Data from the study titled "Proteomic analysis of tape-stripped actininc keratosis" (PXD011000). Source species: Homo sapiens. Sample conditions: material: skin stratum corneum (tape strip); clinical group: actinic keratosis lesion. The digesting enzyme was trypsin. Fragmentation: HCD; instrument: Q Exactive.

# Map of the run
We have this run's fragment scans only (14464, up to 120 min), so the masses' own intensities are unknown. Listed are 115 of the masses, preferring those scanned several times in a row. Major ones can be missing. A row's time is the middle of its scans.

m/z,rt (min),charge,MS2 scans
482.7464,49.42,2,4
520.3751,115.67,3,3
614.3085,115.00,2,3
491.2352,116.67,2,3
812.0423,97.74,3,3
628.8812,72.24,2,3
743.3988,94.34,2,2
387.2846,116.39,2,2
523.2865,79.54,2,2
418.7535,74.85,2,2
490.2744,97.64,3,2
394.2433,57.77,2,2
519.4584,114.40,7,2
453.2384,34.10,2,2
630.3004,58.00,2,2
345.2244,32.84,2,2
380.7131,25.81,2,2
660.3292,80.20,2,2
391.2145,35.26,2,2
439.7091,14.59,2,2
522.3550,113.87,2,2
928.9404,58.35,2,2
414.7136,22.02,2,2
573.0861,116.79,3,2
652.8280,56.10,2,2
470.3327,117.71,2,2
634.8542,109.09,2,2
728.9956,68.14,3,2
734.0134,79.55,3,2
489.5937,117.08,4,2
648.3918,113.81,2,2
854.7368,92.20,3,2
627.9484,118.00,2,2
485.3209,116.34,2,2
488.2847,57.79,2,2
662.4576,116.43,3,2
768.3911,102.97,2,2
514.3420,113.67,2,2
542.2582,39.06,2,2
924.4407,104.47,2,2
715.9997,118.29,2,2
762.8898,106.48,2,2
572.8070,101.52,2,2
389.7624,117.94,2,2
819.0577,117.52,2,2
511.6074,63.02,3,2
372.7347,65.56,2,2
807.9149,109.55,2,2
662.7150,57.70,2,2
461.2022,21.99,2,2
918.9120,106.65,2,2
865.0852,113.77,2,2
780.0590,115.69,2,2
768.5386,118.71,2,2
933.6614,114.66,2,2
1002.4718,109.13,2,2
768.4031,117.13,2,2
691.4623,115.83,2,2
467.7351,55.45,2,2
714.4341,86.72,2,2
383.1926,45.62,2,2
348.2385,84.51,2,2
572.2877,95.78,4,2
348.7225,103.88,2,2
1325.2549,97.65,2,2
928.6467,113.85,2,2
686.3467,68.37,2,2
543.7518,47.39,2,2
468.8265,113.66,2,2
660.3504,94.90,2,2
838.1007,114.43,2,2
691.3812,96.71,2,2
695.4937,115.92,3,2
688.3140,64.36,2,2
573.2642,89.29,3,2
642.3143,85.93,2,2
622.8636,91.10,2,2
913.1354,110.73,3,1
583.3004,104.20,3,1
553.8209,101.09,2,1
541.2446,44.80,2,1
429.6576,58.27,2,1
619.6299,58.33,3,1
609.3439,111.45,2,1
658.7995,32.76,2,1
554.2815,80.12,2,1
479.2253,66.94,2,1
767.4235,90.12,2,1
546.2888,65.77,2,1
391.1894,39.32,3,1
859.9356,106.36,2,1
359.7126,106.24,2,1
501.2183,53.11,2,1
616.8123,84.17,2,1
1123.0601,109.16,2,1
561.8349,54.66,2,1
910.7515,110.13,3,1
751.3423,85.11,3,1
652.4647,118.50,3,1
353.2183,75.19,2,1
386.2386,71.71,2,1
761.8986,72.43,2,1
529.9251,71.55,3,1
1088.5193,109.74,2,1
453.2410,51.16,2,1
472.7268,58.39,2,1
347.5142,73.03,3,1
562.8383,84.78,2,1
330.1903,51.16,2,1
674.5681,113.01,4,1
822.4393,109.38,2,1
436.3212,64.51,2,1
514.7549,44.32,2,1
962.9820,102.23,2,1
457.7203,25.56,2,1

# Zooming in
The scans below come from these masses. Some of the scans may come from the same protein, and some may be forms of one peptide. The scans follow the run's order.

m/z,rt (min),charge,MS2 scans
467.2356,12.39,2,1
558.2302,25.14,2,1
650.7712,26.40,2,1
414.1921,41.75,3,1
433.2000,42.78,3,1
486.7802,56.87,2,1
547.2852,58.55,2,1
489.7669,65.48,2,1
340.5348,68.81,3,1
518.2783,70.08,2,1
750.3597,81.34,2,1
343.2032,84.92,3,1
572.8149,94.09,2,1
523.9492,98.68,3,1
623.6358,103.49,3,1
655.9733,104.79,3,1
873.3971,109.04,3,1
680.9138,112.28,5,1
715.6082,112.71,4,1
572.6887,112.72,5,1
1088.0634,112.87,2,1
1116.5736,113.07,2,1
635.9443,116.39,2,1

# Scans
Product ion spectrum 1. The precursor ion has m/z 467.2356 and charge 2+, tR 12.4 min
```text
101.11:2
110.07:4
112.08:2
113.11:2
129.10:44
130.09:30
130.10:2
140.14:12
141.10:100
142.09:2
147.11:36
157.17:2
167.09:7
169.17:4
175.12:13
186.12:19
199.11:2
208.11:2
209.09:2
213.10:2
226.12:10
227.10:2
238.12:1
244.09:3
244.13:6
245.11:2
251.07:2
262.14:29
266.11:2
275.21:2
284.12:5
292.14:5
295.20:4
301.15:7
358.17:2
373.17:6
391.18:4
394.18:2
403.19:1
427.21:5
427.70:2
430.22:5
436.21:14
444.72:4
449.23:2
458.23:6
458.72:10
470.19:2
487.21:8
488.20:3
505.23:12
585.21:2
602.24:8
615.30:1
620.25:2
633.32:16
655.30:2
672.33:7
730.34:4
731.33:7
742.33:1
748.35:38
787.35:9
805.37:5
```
Peak identities: 147.11 is y(1) +K; 262.14 is y(2) +D; 391.18 is y(3) +E; 505.23 is y(4) +N; 633.32 is y(5) +K; 748.35 is y(6) +D; 186.12 is b(1) +(cam)-K; 301.15 is b(2) +D; 672.33 is b(5) +KNE; 787.35 is b(6) +D; 394.18 is b(6) 2+; 129.10 is y(1)-H2O; 130.09 is y(1)-NH3; 244.13 is y(2)-H2O; 245.11 is y(2)-NH3; 373.17 is y(3)-H2O; 487.21 is y(4)-H2O; 488.20 is y(4)-NH3; 730.34 is y(6)-H2O; 731.33 is y(6)-NH3; 284.12 is b(2)-NH3; 458.23 is precursor-H2O 2+; 458.72 is precursor-NH3 2+; 244.09 is internal NE; 358.17 is internal DKN; 101.11 is immonium K
Sequence: (cam)-KDKNEDK
Confidence in the match: 70%

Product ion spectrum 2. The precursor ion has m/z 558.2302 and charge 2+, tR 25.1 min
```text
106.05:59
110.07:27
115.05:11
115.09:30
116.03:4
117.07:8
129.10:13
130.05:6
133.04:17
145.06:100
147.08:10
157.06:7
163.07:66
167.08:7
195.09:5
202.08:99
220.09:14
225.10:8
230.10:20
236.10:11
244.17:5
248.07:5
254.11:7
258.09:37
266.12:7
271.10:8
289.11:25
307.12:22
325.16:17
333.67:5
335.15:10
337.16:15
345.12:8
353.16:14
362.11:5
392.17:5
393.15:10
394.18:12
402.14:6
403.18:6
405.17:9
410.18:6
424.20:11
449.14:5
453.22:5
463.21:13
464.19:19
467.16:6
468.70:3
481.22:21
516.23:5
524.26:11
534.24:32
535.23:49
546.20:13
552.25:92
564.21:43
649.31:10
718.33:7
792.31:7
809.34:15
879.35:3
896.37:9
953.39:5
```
Peak identities: 106.05 is y(1) +S; 163.07 is y(2) +G; 220.09 is y(3) +G; 307.12 is y(4) +S; 467.16 is y(5) +C(cam); 564.21 is y(6) +P; 353.16 is b(3) +QSH; 410.18 is b(4) +G; 481.22 is b(5) +A; 552.25 is b(6) +A; 649.31 is b(7) +P; 325.16 is b(7) 2+; 809.34 is b(8) +C(cam); 405.17 is b(8) 2+; 896.37 is b(9) +S; 953.39 is b(10) +G; 145.06 is y(2)-H2O; 202.08 is y(3)-H2O; 289.11 is y(4)-H2O; 449.14 is y(5)-H2O; 546.20 is y(6)-H2O; 335.15 is b(3)-H2O; 392.17 is b(4)-H2O; 393.15 is b(4)-NH3; 463.21 is b(5)-H2O; 464.19 is b(5)-NH3; 534.24 is b(6)-H2O; 535.23 is b(6)-NH3; 792.31 is b(8)-NH3; 524.26 is a(6); 115.05 is internal GG; 195.09 is internal HG; 225.10 is internal SH; 230.10 is internal PC(cam)-CO; 248.07 is internal C(cam)S; 258.09 is internal PC(cam); 266.12 is internal HGA; 337.16 is internal HGAA; 345.12 is internal PC(cam)S; 362.11 is internal C(cam)SGG; 402.14 is internal PC(cam)SG; 110.07 is immonium H; 133.04 is immonium C(cam)
Sequence: QSHGAAPC(cam)SGGS
Confidence in the match: 99%

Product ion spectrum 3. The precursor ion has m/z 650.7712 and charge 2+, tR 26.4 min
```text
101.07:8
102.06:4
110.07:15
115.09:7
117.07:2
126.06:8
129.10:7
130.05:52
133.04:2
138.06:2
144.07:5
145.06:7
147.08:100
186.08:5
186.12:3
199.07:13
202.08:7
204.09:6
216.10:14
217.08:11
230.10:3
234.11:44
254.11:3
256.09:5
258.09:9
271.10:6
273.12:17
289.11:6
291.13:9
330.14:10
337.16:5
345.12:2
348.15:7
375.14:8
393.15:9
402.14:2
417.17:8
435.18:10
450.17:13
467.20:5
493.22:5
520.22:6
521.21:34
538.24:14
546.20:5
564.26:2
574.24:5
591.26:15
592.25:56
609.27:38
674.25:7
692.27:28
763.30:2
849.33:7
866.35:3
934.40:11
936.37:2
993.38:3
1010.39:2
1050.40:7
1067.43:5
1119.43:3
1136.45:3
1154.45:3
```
Against scan 2, the neutral mass is about 185.08 Da heavier. Moved by the same mass: that scan's b(3) to 538.24 (b(5) here), y(1) to 291.13 (y(3) here), y(2) to 348.15 (y(4) here).
Peak identities: 147.08 is y(1) +Q; 234.11 is y(2) +S; 291.13 is y(3) +G; 348.15 is y(4) +G; 435.18 is y(5) +S; 692.27 is y(7) +PC(cam); 763.30 is y(8) +A; 216.10 is b(2) +QS; 467.20 is b(4) +H(cam)G; 538.24 is b(5) +A; 609.27 is b(6) +A; 866.35 is b(8) +PC(cam); 1067.43 is b(11) +SGG; 1154.45 is b(12) +S; 130.05 is y(1)-NH3; 217.08 is y(2)-NH3; 273.12 is y(3)-H2O; 330.14 is y(4)-H2O; 417.17 is y(5)-H2O; 674.25 is y(7)-H2O; 199.07 is b(2)-NH3; 393.15 is b(3)-NH3; 450.17 is b(4)-NH3; 520.22 is b(5)-H2O; 521.21 is b(5)-NH3; 591.26 is b(6)-H2O; 592.25 is b(6)-NH3; 849.33 is b(8)-NH3; 936.37 is b(9)-NH3; 993.38 is b(10)-NH3; 1050.40 is b(11)-NH3; 1136.45 is b(12)-H2O; 101.07 is a(1); 117.07 is internal SG-CO; 145.06 is internal SG; 202.08 is internal SGG; 230.10 is internal PC(cam)-CO; 258.09 is internal PC(cam); 289.11 is internal SGGS; 345.12 is internal PC(cam)S; 402.14 is internal PC(cam)SG; 546.20 is internal PC(cam)SGGS; 110.07 is immonium H; 133.04 is immonium C(cam)
Sequence: QSH(cam)GAAPC(cam)SGGSQ
Confidence in the match: 65%

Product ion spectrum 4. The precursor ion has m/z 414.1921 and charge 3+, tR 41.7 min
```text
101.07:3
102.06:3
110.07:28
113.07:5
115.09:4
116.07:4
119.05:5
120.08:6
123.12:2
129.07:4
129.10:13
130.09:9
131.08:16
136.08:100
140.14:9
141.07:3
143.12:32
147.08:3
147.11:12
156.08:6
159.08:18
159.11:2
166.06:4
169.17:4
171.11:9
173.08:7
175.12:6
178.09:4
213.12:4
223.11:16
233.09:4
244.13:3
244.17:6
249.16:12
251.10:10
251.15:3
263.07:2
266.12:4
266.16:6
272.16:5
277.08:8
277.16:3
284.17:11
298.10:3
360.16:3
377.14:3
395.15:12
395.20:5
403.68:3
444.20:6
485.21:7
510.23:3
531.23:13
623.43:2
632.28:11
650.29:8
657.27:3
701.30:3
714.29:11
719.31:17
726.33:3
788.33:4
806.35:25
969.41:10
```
Peak identities: 147.11 is y(1) +K; 284.17 is y(2) +H; 444.20 is y(3) +C(cam); 531.23 is y(4) +S; 632.28 is y(5) +T; 719.31 is y(6) +S; 360.16 is y(6) 2+; 806.35 is y(7) +S; 403.68 is y(7) 2+; 969.41 is y(8) +Y; 485.21 is y(8) 2+; 159.08 is b(2) +TG; 272.16 is b(3) +I; 129.10 is y(1)-H2O; 130.09 is y(1)-NH3; 266.16 is y(2)-H2O; 701.30 is y(6)-H2O; 788.33 is y(7)-H2O; 141.07 is b(2)-H2O; 131.08 is a(2); 244.17 is a(3); 143.12 is internal GI-CO; 171.11 is internal GI; 223.11 is internal YS-CO; 233.09 is internal YS-H2O; 249.16 is internal IY-CO; 251.10 is internal YS; 277.16 is internal IY; 298.10 is internal C(cam)H; 110.07 is immonium H; 136.08 is immonium Y
Sequence: TGIYSSTSC(cam)HK
Confidence in the match: 99%

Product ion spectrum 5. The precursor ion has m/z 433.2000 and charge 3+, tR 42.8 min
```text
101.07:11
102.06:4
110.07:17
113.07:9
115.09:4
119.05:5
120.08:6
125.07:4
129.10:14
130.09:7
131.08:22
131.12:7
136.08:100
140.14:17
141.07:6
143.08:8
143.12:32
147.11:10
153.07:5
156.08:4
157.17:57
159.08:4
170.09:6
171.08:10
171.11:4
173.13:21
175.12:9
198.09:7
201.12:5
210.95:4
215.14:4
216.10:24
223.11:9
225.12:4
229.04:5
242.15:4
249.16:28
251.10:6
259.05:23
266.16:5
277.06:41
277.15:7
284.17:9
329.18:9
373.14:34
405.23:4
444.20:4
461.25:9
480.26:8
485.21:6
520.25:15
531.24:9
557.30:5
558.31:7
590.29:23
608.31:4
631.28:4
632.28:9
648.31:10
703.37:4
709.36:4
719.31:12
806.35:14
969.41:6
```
Relative to scan 4, the neutral mass is about 57.02 Da heavier. Shared peaks include scan 4's y(2), y(3), y(4), y(5), y(6), y(7), y(8) and y(8) 2+. Moved by the same mass: that scan's b(2) to 216.10, b(3) to 329.18.
Peak identities: 147.11 is y(1) +K; 284.17 is y(2) +H; 444.20 is y(3) +C(cam); 531.24 is y(4) +S; 632.28 is y(5) +T; 719.31 is y(6) +S; 806.35 is y(7) +S; 969.41 is y(8) +Y; 485.21 is y(8) 2+; 159.08 is b(1) +(cam)-T; 216.10 is b(2) +G; 329.18 is b(3) +I; 129.10 is y(1)-H2O; 130.09 is y(1)-NH3; 266.16 is y(2)-H2O; 198.09 is b(2)-H2O; 131.08 is a(1); 110.07 is immonium H; 136.08 is immonium Y
Sequence: (cam)-TGIYSSTSC(cam)HK
Confidence in the match: 80%

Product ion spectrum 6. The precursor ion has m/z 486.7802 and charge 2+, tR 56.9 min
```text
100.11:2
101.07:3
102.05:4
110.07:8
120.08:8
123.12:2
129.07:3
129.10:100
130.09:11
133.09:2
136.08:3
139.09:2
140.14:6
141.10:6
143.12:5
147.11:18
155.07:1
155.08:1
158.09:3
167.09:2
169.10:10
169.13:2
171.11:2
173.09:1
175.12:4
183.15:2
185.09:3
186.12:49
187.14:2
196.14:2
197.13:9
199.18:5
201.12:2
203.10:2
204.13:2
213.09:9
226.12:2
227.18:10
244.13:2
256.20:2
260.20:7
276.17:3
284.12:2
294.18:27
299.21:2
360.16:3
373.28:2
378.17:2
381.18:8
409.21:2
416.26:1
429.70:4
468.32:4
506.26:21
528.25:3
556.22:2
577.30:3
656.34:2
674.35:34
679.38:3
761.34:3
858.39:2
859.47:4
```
Peak identities: 147.11 is y(1) +K; 294.18 is y(2) +F; 409.21 is y(3) +D; 506.26 is y(4) +P; 577.30 is y(5) +A; 674.35 is y(6) +P; 859.47 is y(8) +GK; 171.11 is b(2) +IG; 299.21 is b(3) +K; 679.38 is b(7); 129.10 is y(1)-H2O; 130.09 is y(1)-NH3; 276.17 is y(2)-H2O; 656.34 is y(6)-H2O; 143.12 is a(2); 284.12 is internal APD; 360.16 is internal PDF; 381.18 is internal PAPD; 528.25 is internal PAPDF; 120.08 is immonium F
Sequence: IGKPAPDFK
Confidence in the match: 99%

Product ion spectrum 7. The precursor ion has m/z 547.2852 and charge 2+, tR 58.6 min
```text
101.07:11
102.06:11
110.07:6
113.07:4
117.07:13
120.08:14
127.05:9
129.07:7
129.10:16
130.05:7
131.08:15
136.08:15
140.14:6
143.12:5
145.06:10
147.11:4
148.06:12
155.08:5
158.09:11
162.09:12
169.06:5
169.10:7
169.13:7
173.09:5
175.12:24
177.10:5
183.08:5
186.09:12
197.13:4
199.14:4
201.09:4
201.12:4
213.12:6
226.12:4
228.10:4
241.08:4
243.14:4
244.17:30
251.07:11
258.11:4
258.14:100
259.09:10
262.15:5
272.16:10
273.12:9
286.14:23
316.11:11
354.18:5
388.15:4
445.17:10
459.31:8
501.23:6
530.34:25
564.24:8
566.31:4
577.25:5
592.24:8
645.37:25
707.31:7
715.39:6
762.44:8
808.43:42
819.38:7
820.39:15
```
Peak identities: 175.12 is y(1) +R; 459.31 is y(4) +GVK; 530.34 is y(5) +A; 645.37 is y(6) +D; 808.43 is y(7) +Y; 286.14 is b(2) +(cam)-DL; 158.09 is y(1)-NH3; 145.06 is a(1); 258.14 is a(2); 101.07 is internal AG-CO; 129.07 is internal AG; 136.08 is immonium Y
Sequence: (cam)-DLYDAGVKR
Confidence in the match: 65%
Runners-up: D(cam)LYDAGVKR, 5%
Localization is not certain.

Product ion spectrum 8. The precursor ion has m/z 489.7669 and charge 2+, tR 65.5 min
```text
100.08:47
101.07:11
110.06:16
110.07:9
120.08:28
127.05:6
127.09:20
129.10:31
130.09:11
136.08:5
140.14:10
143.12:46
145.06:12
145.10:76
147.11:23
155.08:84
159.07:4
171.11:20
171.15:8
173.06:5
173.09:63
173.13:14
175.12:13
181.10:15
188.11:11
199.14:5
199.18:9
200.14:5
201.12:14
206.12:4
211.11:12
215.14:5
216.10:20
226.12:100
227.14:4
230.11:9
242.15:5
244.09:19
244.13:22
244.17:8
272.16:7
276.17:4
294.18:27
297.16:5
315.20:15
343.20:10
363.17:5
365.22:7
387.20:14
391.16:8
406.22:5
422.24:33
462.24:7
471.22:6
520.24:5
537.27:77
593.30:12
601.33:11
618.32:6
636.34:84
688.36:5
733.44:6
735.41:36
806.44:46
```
Peak identities: 147.11 is y(1) +K; 294.18 is y(2) +F; 365.22 is y(3) +A; 422.24 is y(4) +G; 537.27 is y(5) +D; 636.34 is y(6) +V; 735.41 is y(7) +V; 806.44 is y(8) +A; 173.09 is b(2) +AT; 244.13 is b(3) +A; 343.20 is b(4) +V; 129.10 is y(1)-H2O; 130.09 is y(1)-NH3; 276.17 is y(2)-H2O; 520.24 is y(5)-NH3; 618.32 is y(6)-H2O; 155.08 is b(2)-H2O; 226.12 is b(3)-H2O; 145.10 is a(2); 315.20 is a(4); 143.12 is internal AV-CO; 145.06 is internal DG-CO; 171.11 is internal AV; 171.15 is internal VV-CO; 173.06 is internal DG; 199.14 is internal VV; 244.09 is internal DGA; 272.16 is internal TAV; 391.16 is internal DGAF; 120.08 is immonium F
Sequence: ATAVVDGAFK
Confidence in the match: 99%

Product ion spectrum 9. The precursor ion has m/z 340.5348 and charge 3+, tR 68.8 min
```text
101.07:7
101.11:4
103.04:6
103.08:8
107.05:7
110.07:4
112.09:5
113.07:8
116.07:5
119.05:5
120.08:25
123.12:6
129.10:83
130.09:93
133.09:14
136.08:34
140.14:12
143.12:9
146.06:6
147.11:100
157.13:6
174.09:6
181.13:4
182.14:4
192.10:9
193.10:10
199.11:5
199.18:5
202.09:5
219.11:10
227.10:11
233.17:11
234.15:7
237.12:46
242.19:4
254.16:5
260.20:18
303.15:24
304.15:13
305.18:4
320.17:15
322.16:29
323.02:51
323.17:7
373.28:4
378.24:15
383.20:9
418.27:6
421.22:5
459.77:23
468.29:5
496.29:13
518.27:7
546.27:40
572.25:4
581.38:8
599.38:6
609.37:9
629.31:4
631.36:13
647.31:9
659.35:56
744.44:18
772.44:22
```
Peak identities: 147.11 is y(1) +K; 260.20 is y(2) +I; 373.28 is y(3) +L; 599.38 is y(5) +PE; 378.24 is y(6) 2+ +R; 459.77 is y(7) 2+ +Y; 421.22 is b(3) +TYR; 518.27 is b(4) +P; 647.31 is b(5) +E; 129.10 is y(1)-H2O; 130.09 is y(1)-NH3; 242.19 is y(2)-H2O; 629.31 is b(5)-H2O; 237.12 is a(2); 383.20 is internal RPE; 496.29 is internal RPEL; 546.27 is internal YRPE; 101.11 is immonium K; 112.09 is immonium R-NH3; 136.08 is immonium Y
Sequence: TYRPELIK
Confidence in the match: 99%

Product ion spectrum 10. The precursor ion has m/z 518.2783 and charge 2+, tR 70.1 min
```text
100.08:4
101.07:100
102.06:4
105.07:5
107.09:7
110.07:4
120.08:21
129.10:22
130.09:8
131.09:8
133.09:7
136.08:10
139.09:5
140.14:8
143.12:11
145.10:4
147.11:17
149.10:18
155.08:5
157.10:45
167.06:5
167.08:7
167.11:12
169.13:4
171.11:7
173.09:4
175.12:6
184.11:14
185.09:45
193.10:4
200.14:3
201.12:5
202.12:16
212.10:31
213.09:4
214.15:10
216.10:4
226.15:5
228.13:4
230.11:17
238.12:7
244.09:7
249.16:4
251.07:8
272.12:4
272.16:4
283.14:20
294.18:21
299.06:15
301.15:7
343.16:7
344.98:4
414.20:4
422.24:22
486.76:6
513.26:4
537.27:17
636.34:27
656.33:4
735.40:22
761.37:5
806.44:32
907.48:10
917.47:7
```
Compared with scan 8, the neutral mass is about 57.02 Da heavier. Shared peaks include that scan's y(1), y(2), y(4), y(5), y(6), y(7) and y(8). Moved by the same mass: scan 8's b(2) to 230.11, b(3) to 301.15.
Peak identities: 147.11 is y(1) +K; 294.18 is y(2) +F; 422.24 is y(4) +GA; 537.27 is y(5) +D; 636.34 is y(6) +V; 735.40 is y(7) +V; 806.44 is y(8) +A; 907.48 is y(9) +T; 230.11 is b(2) +(cam)-AT; 301.15 is b(3) +A; 129.10 is y(1)-H2O; 130.09 is y(1)-NH3; 212.10 is b(2)-H2O; 283.14 is b(3)-H2O; 101.07 is a(1); 202.12 is a(2); 143.12 is internal AV-CO; 145.10 is internal TA-CO; 155.08 is internal TA-H2O; 171.11 is internal AV; 173.09 is internal TA; 244.09 is internal DGA; 272.12 is internal VDG; 272.16 is internal TAV; 343.16 is internal VDGA; 120.08 is immonium F
Sequence: (cam)-ATAVVDGAFK
Confidence in the match: 85%

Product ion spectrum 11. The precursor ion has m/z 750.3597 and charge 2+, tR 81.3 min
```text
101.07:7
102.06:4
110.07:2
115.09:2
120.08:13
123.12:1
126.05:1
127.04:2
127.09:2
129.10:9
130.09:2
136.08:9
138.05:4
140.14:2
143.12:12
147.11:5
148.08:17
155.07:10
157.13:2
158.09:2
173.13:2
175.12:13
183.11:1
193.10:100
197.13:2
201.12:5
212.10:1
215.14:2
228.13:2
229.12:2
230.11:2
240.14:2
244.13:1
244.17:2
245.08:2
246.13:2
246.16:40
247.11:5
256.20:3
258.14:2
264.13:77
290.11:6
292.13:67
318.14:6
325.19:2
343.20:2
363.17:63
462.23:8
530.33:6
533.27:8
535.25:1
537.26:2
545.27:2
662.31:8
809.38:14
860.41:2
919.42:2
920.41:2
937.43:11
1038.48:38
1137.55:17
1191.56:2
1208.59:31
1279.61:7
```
Peak identities: 175.12 is y(1) +R; 246.16 is y(2) +A; 533.27 is y(5) +ATD; 662.31 is y(6) +E; 809.38 is y(7) +F; 937.43 is y(8) +Q; 1137.55 is y(10) +VT; 1208.59 is y(11) +A; 292.13 is b(2) +(cam)-YA; 363.17 is b(3) +A; 462.23 is b(4) +V; 1038.48 is b(9); 158.09 is y(1)-NH3; 919.42 is y(8)-H2O; 920.41 is y(8)-NH3; 1191.56 is y(11)-NH3; 545.27 is b(5)-H2O; 193.10 is a(1); 264.13 is a(2); 173.13 is internal VT-CO; 183.11 is internal VT-H2O; 201.12 is internal VT; 212.10 is internal TQ-H2O; 230.11 is internal TQ; 343.20 is internal AAVT; 101.07 is immonium Q; 102.06 is immonium E; 120.08 is immonium F; 136.08 is immonium Y
Sequence: (cam)-YAAVTQFEATDAR
Confidence in the match: 70%

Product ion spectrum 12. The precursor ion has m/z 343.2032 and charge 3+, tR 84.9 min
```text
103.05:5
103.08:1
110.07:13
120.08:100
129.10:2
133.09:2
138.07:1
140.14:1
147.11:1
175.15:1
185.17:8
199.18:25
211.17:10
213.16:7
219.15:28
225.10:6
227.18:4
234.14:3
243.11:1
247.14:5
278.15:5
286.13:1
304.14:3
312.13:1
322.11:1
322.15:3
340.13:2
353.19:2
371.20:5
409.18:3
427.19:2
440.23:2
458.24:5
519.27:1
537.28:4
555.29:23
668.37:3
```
Peak identities: 147.11 is y(1) +K; 234.14 is y(2) +S; 371.20 is y(3) +H; 458.24 is y(4) +S; 555.29 is y(5) +P; 278.15 is y(5) 2+; 668.37 is y(6) +L; 247.14 is b(2) +FV; 129.10 is y(1)-H2O; 353.19 is y(3)-H2O; 440.23 is y(4)-H2O; 537.28 is y(5)-H2O; 219.15 is a(2); 185.17 is internal VL-CO; 199.18 is internal LL-CO; 213.16 is internal VL; 225.10 is internal SH; 227.18 is internal LL; 304.14 is internal PSH-H2O; 312.13 is internal SHS; 322.15 is internal PSH; 409.18 is internal PSHS; 110.07 is immonium H; 120.08 is immonium F
Sequence: FVLLPSHSK
Confidence in the match: 99%

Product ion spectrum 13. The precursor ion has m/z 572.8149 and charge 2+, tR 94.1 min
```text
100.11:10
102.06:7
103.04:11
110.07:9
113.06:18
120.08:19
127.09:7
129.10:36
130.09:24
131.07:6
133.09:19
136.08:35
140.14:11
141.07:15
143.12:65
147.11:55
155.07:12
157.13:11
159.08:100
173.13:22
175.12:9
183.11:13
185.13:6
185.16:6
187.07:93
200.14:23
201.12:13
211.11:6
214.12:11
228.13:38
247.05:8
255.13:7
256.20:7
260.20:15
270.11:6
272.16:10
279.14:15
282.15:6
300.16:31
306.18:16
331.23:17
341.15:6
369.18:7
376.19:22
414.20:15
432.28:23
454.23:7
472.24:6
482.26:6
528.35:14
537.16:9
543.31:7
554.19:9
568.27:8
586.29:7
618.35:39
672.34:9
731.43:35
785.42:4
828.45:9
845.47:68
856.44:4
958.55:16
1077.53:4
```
Peak identities: 147.11 is y(1) +K; 260.20 is y(2) +I; 331.23 is y(3) +A; 432.28 is y(4) +T; 618.35 is y(5) +E(cam); 731.43 is y(6) +I; 845.47 is y(7) +N; 958.55 is y(8) +L; 187.07 is b(2) +DA; 300.16 is b(3) +L; 414.20 is b(4) +N; 129.10 is y(1)-H2O; 130.09 is y(1)-NH3; 828.45 is y(7)-NH3; 282.15 is b(3)-H2O; 159.08 is a(2); 272.16 is a(3); 157.13 is internal AL-CO; 185.13 is internal AL; 200.14 is internal LN-CO; 228.13 is internal LN; 472.24 is internal IE(cam)TA
Sequence: DALNIE(cam)TAIK
Confidence in the match: 90%

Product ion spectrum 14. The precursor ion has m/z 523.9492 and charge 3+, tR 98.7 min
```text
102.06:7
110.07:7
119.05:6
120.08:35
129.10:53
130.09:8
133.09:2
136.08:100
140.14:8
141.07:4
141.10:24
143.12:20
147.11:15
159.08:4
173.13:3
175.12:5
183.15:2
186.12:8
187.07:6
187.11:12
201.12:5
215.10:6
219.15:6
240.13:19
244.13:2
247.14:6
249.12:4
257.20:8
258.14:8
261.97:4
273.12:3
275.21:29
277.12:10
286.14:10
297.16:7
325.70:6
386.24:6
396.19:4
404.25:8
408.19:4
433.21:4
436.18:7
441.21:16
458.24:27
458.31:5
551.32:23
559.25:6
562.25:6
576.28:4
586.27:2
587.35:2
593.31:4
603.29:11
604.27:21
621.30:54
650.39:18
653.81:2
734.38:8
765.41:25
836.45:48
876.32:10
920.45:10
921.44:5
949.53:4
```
Peak identities: 147.11 is y(1) +K; 275.21 is y(2) +K; 404.25 is y(3) +E; 551.32 is y(4) +F; 650.39 is y(5) +V; 325.70 is y(5) 2+; 765.41 is y(6) +D; 836.45 is y(7) +A; 949.53 is y(8) +L; 186.12 is b(1) +(cam)-K; 458.24 is b(4) +GTN; 621.30 is b(5) +Y; 734.38 is b(6) +L; 920.45 is b(8) +AD; 129.10 is y(1)-H2O; 130.09 is y(1)-NH3; 257.20 is y(2)-H2O; 386.24 is y(3)-H2O; 441.21 is b(4)-NH3; 603.29 is b(5)-H2O; 604.27 is b(5)-NH3; 593.31 is a(5); 141.07 is internal GT-H2O; 159.08 is internal GT; 187.07 is internal AD; 187.11 is internal DV-CO; 215.10 is internal DV; 219.15 is internal VF-CO; 240.13 is internal EK-H2O; 247.14 is internal VF; 249.12 is internal FE-CO; 258.14 is internal EK; 273.12 is internal GTN; 277.12 is internal FE; 286.14 is internal ADV; 433.21 is internal ADVF; 436.18 is internal GTNY; 102.06 is immonium E; 120.08 is immonium F; 136.08 is immonium Y
Sequence: (cam)-KGTNYLADVFEKK
Confidence in the match: 70%

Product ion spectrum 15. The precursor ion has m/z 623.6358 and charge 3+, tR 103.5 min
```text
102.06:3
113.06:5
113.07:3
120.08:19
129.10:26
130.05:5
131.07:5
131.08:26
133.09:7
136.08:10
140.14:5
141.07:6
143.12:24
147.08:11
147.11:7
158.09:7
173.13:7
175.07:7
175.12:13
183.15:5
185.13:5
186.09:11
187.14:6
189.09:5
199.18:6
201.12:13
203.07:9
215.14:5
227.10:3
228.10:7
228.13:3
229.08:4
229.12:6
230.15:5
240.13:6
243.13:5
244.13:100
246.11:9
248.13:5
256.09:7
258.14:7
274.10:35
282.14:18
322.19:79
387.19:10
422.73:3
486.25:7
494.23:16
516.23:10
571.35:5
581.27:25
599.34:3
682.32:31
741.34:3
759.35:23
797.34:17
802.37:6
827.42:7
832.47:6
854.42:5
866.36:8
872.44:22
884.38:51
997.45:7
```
Peak identities: 175.12 is y(1) +R; 322.19 is y(2) +F; 494.23 is y(4) +GD; 581.27 is y(5) +S; 682.32 is y(6) +T; 797.34 is y(7) +D; 884.38 is y(8) +S; 274.10 is b(2) +(cam)-TD; 387.19 is b(3) +L; 516.23 is b(4) +E; 759.35 is b(6) +KD; 872.44 is b(7) +I; 158.09 is y(1)-NH3; 866.36 is y(8)-H2O; 256.09 is b(2)-H2O; 741.34 is b(6)-H2O; 854.42 is b(7)-H2O; 131.08 is a(1); 246.11 is a(2); 173.13 is internal IS-CO; 175.07 is internal SD-CO; 189.09 is internal TS; 201.12 is internal IS; 203.07 is internal SD; 215.14 is internal LE-CO; 229.12 is internal DL; 230.15 is internal EK-CO; 240.13 is internal EK-H2O; 243.13 is internal LE; 244.13 is internal KD; 258.14 is internal EK; 486.25 is internal DLEK; 102.06 is immonium E; 120.08 is immonium F
Sequence: (cam)-TDLEKDIISDTSGDFR
Confidence in the match: 75%

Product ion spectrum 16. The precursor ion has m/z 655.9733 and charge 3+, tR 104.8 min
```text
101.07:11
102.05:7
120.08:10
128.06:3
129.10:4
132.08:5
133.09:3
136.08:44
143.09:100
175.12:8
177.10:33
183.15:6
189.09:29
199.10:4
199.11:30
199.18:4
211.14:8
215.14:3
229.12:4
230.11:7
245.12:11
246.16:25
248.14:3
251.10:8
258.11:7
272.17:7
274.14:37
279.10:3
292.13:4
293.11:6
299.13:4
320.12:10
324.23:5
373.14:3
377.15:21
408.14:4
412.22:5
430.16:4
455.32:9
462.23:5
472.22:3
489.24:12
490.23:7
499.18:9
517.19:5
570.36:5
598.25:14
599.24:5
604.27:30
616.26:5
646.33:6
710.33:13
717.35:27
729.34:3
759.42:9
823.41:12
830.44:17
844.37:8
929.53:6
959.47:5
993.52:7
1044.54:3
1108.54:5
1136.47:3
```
Peak identities: 175.12 is y(1) +R; 246.16 is y(2) +A; 489.24 is y(4) +QD; 604.27 is y(5) +D; 717.35 is y(6) +I; 830.44 is y(7) +L; 959.47 is y(8) +E; 258.11 is b(2) +(cam)-AE; 373.14 is b(3) +D; 430.16 is b(4) +G; 517.19 is b(5) +S; 616.26 is b(6) +V; 729.34 is b(7) +I; 844.37 is b(8) +D; 1136.47 is b(10) +YE; 472.22 is y(4)-NH3; 499.18 is b(5)-H2O; 598.25 is b(6)-H2O; 101.07 is a(1); 230.11 is a(2); 408.14 is internal DYE; 102.05 is immonium E; 136.08 is immonium Y
Sequence: (cam)-AEDGSVIDYELIDQDAR
Confidence in the match: 65%
Runners-up: AE(cam)DGSVIDYELIDQDAR, 5%
Localization is not certain.

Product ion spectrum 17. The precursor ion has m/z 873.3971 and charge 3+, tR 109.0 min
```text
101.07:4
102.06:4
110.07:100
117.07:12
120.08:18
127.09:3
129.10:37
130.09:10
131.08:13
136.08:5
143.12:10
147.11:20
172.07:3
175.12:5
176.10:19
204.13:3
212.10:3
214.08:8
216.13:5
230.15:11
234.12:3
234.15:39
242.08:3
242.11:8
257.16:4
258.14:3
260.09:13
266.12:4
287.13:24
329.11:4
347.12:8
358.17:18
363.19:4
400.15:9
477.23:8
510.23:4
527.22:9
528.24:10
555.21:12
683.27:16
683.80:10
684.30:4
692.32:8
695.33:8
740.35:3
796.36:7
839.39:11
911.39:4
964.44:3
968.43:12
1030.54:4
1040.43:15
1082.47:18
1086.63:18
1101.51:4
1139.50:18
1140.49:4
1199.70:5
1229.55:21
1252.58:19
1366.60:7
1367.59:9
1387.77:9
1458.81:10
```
Peak identities: 147.11 is y(1) +K; 234.15 is y(2) +S; 363.19 is y(3) +E; 477.23 is y(4) +N; 692.32 is y(6) +SQ; 839.39 is y(7) +F; 968.43 is y(8) +E; 1082.47 is y(9) +N; 1229.55 is y(10) +F; 1366.60 is y(11) +H; 683.80 is y(11) 2+; 740.35 is y(12) 2+ +L; 260.09 is b(2) +(cam)-SD; 347.12 is b(3) +S; 555.21 is b(5) +AH; 683.27 is b(6) +Q; 796.36 is b(7) +I; 911.39 is b(8) +D; 1040.43 is b(9) +E; 1139.50 is b(10) +V; 1252.58 is b(11) +L; 695.33 is b(12) 2+ +H; 129.10 is y(1)-H2O; 130.09 is y(1)-NH3; 216.13 is y(2)-H2O; 242.08 is b(2)-H2O; 329.11 is b(3)-H2O; 400.15 is b(4)-H2O; 117.07 is a(1); 527.22 is a(5); 266.12 is internal HQ; 101.07 is immonium Q; 102.06 is immonium E; 110.07 is immonium H; 120.08 is immonium F
Sequence: (cam)-SDSAHQIDEVLHFNEFSQNESK
Confidence in the match: 70%

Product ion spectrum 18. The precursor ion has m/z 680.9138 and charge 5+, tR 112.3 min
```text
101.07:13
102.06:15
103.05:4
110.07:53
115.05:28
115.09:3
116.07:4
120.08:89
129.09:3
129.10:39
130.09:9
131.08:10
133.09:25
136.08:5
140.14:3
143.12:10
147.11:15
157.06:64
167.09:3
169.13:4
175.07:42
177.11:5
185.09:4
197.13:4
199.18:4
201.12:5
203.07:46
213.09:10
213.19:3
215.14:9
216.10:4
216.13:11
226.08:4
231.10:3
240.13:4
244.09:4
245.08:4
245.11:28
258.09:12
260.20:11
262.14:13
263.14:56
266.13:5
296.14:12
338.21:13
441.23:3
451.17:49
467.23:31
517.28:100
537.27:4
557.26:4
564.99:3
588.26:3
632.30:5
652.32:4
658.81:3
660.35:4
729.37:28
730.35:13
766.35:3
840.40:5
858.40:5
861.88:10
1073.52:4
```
Peak identities: 147.11 is y(1) +K; 260.20 is y(2) +L; 517.28 is y(4) +PC(cam); 632.30 is y(5) +D; 729.37 is y(6) +P; 858.40 is y(7) +E; 1073.52 is y(9) +SK; 537.27 is y(9) 2+; 658.81 is y(11) 2+ +NE; 766.35 is y(13) 2+ +SQ; 203.07 is b(2) +SD; 861.88 is b(15) 2+; 129.10 is y(1)-H2O; 130.09 is y(1)-NH3; 840.40 is y(7)-H2O; 175.07 is a(2); 185.09 is internal PD-CO; 213.09 is internal PD; 216.10 is internal SQ; 216.13 is internal SK; 226.08 is internal NE-H2O; 244.09 is internal NE; 245.08 is internal DE; 258.09 is internal PC(cam); 266.13 is internal HQ; 296.14 is internal SAH; 101.07 is immonium Q; 102.06 is immonium E; 110.07 is immonium H; 120.08 is immonium F
Sequence: SDSAHQIDEVLHFNEFSQNESKEPDPC(cam)LK
Confidence in the match: 90%

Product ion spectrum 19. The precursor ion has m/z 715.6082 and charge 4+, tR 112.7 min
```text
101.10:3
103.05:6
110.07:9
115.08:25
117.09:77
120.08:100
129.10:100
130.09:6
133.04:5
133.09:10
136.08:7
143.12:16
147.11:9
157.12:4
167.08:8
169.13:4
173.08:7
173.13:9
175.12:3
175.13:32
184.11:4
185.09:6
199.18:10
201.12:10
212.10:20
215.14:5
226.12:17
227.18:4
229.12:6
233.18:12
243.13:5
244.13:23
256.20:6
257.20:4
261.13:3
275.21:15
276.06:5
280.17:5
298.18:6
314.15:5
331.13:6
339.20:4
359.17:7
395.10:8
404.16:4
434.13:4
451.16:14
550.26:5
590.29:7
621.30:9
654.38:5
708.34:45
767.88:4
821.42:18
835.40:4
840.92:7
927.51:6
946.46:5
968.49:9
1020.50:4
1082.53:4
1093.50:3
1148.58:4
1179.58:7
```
Peak identities: 147.11 is y(1) +K; 275.21 is y(2) +K; 550.26 is y(4) +C(cam)D; 621.30 is y(5) +A; 708.34 is y(6) +S; 821.42 is y(7) +L; 968.49 is y(8) +F; 1082.53 is y(9) +N; 1179.58 is y(10) +P; 590.29 is y(10) 2+; 243.13 is b(2) +IE; 129.10 is y(1)-H2O; 130.09 is y(1)-NH3; 257.20 is y(2)-H2O; 215.14 is a(2); 280.17 is internal PSL-H2O; 298.18 is internal PSL; 359.17 is internal FPN; 404.16 is internal C(cam)DK; 434.13 is internal SAC(cam)D; 120.08 is immonium F; 133.04 is immonium C(cam)
Sequence: IEKPSLLTM(ox)MKEN(deam)FPNFLSAC(cam)DKK at M+1
Confidence in the match: 85%

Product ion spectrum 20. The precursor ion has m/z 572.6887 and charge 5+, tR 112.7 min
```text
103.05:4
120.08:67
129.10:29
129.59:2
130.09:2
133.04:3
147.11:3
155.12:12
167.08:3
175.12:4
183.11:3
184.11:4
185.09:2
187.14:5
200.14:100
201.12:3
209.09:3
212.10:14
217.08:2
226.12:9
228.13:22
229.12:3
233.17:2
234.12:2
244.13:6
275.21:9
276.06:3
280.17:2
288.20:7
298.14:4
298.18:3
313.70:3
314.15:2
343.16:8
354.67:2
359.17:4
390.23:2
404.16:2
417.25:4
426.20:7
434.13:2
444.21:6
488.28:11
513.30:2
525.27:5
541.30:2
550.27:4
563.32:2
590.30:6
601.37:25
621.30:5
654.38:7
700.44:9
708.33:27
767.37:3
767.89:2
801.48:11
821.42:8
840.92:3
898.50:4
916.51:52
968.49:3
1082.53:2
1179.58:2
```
Peak identities: 147.11 is y(1) +K; 275.21 is y(2) +K; 390.23 is y(3) +D; 550.27 is y(4) +C(cam); 621.30 is y(5) +A; 708.33 is y(6) +S; 354.67 is y(6) 2+; 821.42 is y(7) +L; 968.49 is y(8) +F; 1082.53 is y(9) +N; 1179.58 is y(10) +P; 590.30 is y(10) 2+; 129.10 is y(1)-H2O; 130.09 is y(1)-NH3; 129.59 is y(2)-NH3 2+; 280.17 is internal PSL-H2O; 298.18 is internal PSL; 359.17 is internal FPN; 404.16 is internal C(cam)DK; 434.13 is internal SAC(cam)D; 120.08 is immonium F; 133.04 is immonium C(cam)
Sequence: IEKPSLLTM(ox)MKEN(deam)FPNFLSAC(cam)DKK at M+1
Confidence in the match: 85%

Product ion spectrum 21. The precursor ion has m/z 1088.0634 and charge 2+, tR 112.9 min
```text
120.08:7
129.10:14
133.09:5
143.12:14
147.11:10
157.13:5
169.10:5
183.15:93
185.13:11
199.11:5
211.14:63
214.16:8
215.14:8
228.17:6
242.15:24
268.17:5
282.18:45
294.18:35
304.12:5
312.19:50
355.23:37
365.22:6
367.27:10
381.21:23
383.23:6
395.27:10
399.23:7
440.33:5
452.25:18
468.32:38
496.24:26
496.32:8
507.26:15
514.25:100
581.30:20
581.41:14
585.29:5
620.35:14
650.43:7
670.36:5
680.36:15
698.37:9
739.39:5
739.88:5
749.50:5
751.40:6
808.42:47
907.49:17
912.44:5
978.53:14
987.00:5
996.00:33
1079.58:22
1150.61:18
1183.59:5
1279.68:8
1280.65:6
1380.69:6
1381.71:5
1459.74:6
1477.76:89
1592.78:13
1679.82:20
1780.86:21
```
Peak identities: 147.11 is y(1) +K; 294.18 is y(2) +F; 381.21 is y(3) +S; 452.25 is y(4) +A; 581.30 is y(5) +E; 680.36 is y(6) +V; 751.40 is y(7) +A; 808.42 is y(8) +G; 907.49 is y(9) +V; 978.53 is y(10) +A; 1079.58 is y(11) +T; 1150.61 is y(12) +A; 1477.76 is y(15) +PTE; 1592.78 is y(16) +D; 1679.82 is y(17) +S; 1780.86 is y(18) +T; 996.00 is y(20) 2+ +PI; 185.13 is b(2) +LA; 282.18 is b(3) +P; 395.27 is b(4) +I; 496.32 is b(5) +T; 698.37 is b(7) +SD; 129.10 is y(1)-H2O; 1459.74 is y(15)-H2O; 987.00 is y(20)-H2O 2+; 157.13 is a(2); 367.27 is a(4); 468.32 is a(5); 169.10 is internal AP; 183.15 is internal PI-CO; 199.11 is internal PT; 211.14 is internal PI; 215.14 is internal IT; 304.12 is internal TSD; 312.19 is internal PIT; 383.23 is internal APIT; 399.23 is internal PITS; 514.25 is internal PITSD; 120.08 is immonium F
Sequence: LAPITSDPTEATAVGAVEASFK
Confidence in the match: 99%

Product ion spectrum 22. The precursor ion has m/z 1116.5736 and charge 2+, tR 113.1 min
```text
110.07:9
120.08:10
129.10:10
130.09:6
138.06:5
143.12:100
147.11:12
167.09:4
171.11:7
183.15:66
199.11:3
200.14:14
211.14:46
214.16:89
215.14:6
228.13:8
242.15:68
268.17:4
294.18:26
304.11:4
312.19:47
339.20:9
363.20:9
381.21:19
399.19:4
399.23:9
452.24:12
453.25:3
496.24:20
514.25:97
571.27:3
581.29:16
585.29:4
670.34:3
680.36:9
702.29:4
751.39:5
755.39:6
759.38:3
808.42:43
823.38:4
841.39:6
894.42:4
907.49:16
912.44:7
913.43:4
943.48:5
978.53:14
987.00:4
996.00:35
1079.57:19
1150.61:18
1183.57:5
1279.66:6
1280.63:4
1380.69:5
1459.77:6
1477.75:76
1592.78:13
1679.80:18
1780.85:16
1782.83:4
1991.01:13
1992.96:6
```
Compared with scan 21, the neutral mass is about 57.02 Da heavier. Recurring here: that scan's y(10), y(11), y(12), y(15), y(16), y(17), y(18) and y(20) 2+. Shifted by that mass: that scan's b(2) to 242.15, b(3) to 339.20, b(7) to 755.39.
Peak identities: 147.11 is y(1) +K; 294.18 is y(2) +F; 381.21 is y(3) +S; 581.29 is y(5) +EA; 680.36 is y(6) +V; 751.39 is y(7) +A; 808.42 is y(8) +G; 907.49 is y(9) +V; 978.53 is y(10) +A; 1079.57 is y(11) +T; 1150.61 is y(12) +A; 1279.66 is y(13) +E; 1477.75 is y(15) +PT; 1592.78 is y(16) +D; 1679.80 is y(17) +S; 1780.85 is y(18) +T; 1991.01 is y(20) +PI; 996.00 is y(20) 2+; 171.11 is b(1) +(cam)-L; 242.15 is b(2) +A; 339.20 is b(3) +P; 755.39 is b(7); 129.10 is y(1)-H2O; 130.09 is y(1)-NH3; 363.20 is y(3)-H2O; 987.00 is y(20)-H2O 2+; 143.12 is a(1); 214.16 is a(2); 183.15 is internal PI-CO; 199.11 is internal PT; 211.14 is internal PI; 215.14 is internal IT; 228.13 is internal AVG; 304.11 is internal TSD; 312.19 is internal PIT; 399.19 is internal PTEA; 514.25 is internal PITSD; 571.27 is internal PTEATA; 120.08 is immonium F
Sequence: (cam)-LAPITSDPTEATAVGAVEASFK
Confidence in the match: 85%

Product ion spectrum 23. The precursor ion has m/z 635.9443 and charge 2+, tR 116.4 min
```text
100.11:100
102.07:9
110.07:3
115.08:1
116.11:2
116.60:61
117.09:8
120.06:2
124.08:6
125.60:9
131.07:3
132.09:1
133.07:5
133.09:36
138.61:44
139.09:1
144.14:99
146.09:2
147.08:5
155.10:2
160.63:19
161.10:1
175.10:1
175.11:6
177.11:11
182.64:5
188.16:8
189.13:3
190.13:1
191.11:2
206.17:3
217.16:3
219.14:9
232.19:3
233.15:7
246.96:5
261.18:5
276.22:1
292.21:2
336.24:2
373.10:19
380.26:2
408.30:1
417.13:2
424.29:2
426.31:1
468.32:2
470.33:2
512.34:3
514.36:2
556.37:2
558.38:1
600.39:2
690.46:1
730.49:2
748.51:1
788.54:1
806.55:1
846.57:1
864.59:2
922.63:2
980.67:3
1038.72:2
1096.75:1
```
Peak identities: none made
Sequence: unassigned

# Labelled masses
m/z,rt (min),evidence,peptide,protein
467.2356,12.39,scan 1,(cam)-KDKNEDK (uncertain),"S100A7 (or a close relative), if the peptide is right"
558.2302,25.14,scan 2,QSHGAAPC(cam)SGGS,S100A7 (or a close relative)
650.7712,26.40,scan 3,QSH(cam)GAAPC(cam)SGGSQ (uncertain),"S100A7 (or a close relative), if the peptide is right"
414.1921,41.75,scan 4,TGIYSSTSC(cam)HK,CTSH
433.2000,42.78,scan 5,(cam)-TGIYSSTSC(cam)HK (uncertain),"CTSH, if the peptide is right"
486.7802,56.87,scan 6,IGKPAPDFK,PRDX2
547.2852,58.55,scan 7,(cam)-DLYDAGVKR (uncertain),"ANXA2 (or a close relative), if the peptide is right"
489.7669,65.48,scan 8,ATAVVDGAFK,PRDX2
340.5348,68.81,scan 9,TYRPELIK,DTD1
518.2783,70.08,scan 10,(cam)-ATAVVDGAFK,PRDX2
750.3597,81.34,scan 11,(cam)-YAAVTQFEATDAR (uncertain),"NPEPPS (or a close relative), if the peptide is right"
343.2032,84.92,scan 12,FVLLPSHSK,SERPINB12
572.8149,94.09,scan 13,DALNIE(cam)TAIK,ANXA2 (or a close relative)
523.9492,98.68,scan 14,(cam)-KGTNYLADVFEKK (uncertain),"S100A7, if the peptide is right"
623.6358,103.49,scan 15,(cam)-TDLEKDIISDTSGDFR (uncertain),"ANXA2 (or a close relative), if the peptide is right"
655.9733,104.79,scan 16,(cam)-AEDGSVIDYELIDQDAR (uncertain),"ANXA2, if the peptide is right"
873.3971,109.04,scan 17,(cam)-SDSAHQIDEVLHFNEFSQNESK (uncertain),"SERPINB12, if the peptide is right"
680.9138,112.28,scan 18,SDSAHQIDEVLHFNEFSQNESKEPDPC(cam)LK,SERPINB12
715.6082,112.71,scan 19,IEKPSLLTM(ox)MKEN(deam)FPNFLSAC(cam)DKK at M+1,S100A7 (or a close relative)
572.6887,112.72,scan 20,IEKPSLLTM(ox)MKEN(deam)FPNFLSAC(cam)DKK at M+1,S100A7 (or a close relative)
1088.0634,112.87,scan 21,LAPITSDPTEATAVGAVEASFK,PKM
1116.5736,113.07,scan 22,(cam)-LAPITSDPTEATAVGAVEASFK,PKM
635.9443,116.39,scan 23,not assigned,-

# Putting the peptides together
- Scans 2, 19 and 20: 2 peptides of Protein S100-A7 (S100A7, P31151). These scans cover residues 27-50 and 89-100 of its 101 residues. Each could also come from a close relative. Scans 1, 3 and 14 may belong here too.
- Scans 6, 8 and 10: 2 peptides of Peroxiredoxin-2 (PRDX2, P32119). These scans cover residues 8-26 of its 198 residues.
- Scans 12 and 18: 2 peptides of Serpin B12 (SERPINB12, Q96P63). These scans cover residues 48-76 and 255-263 of its 405 residues. Scan 17 may belong here too.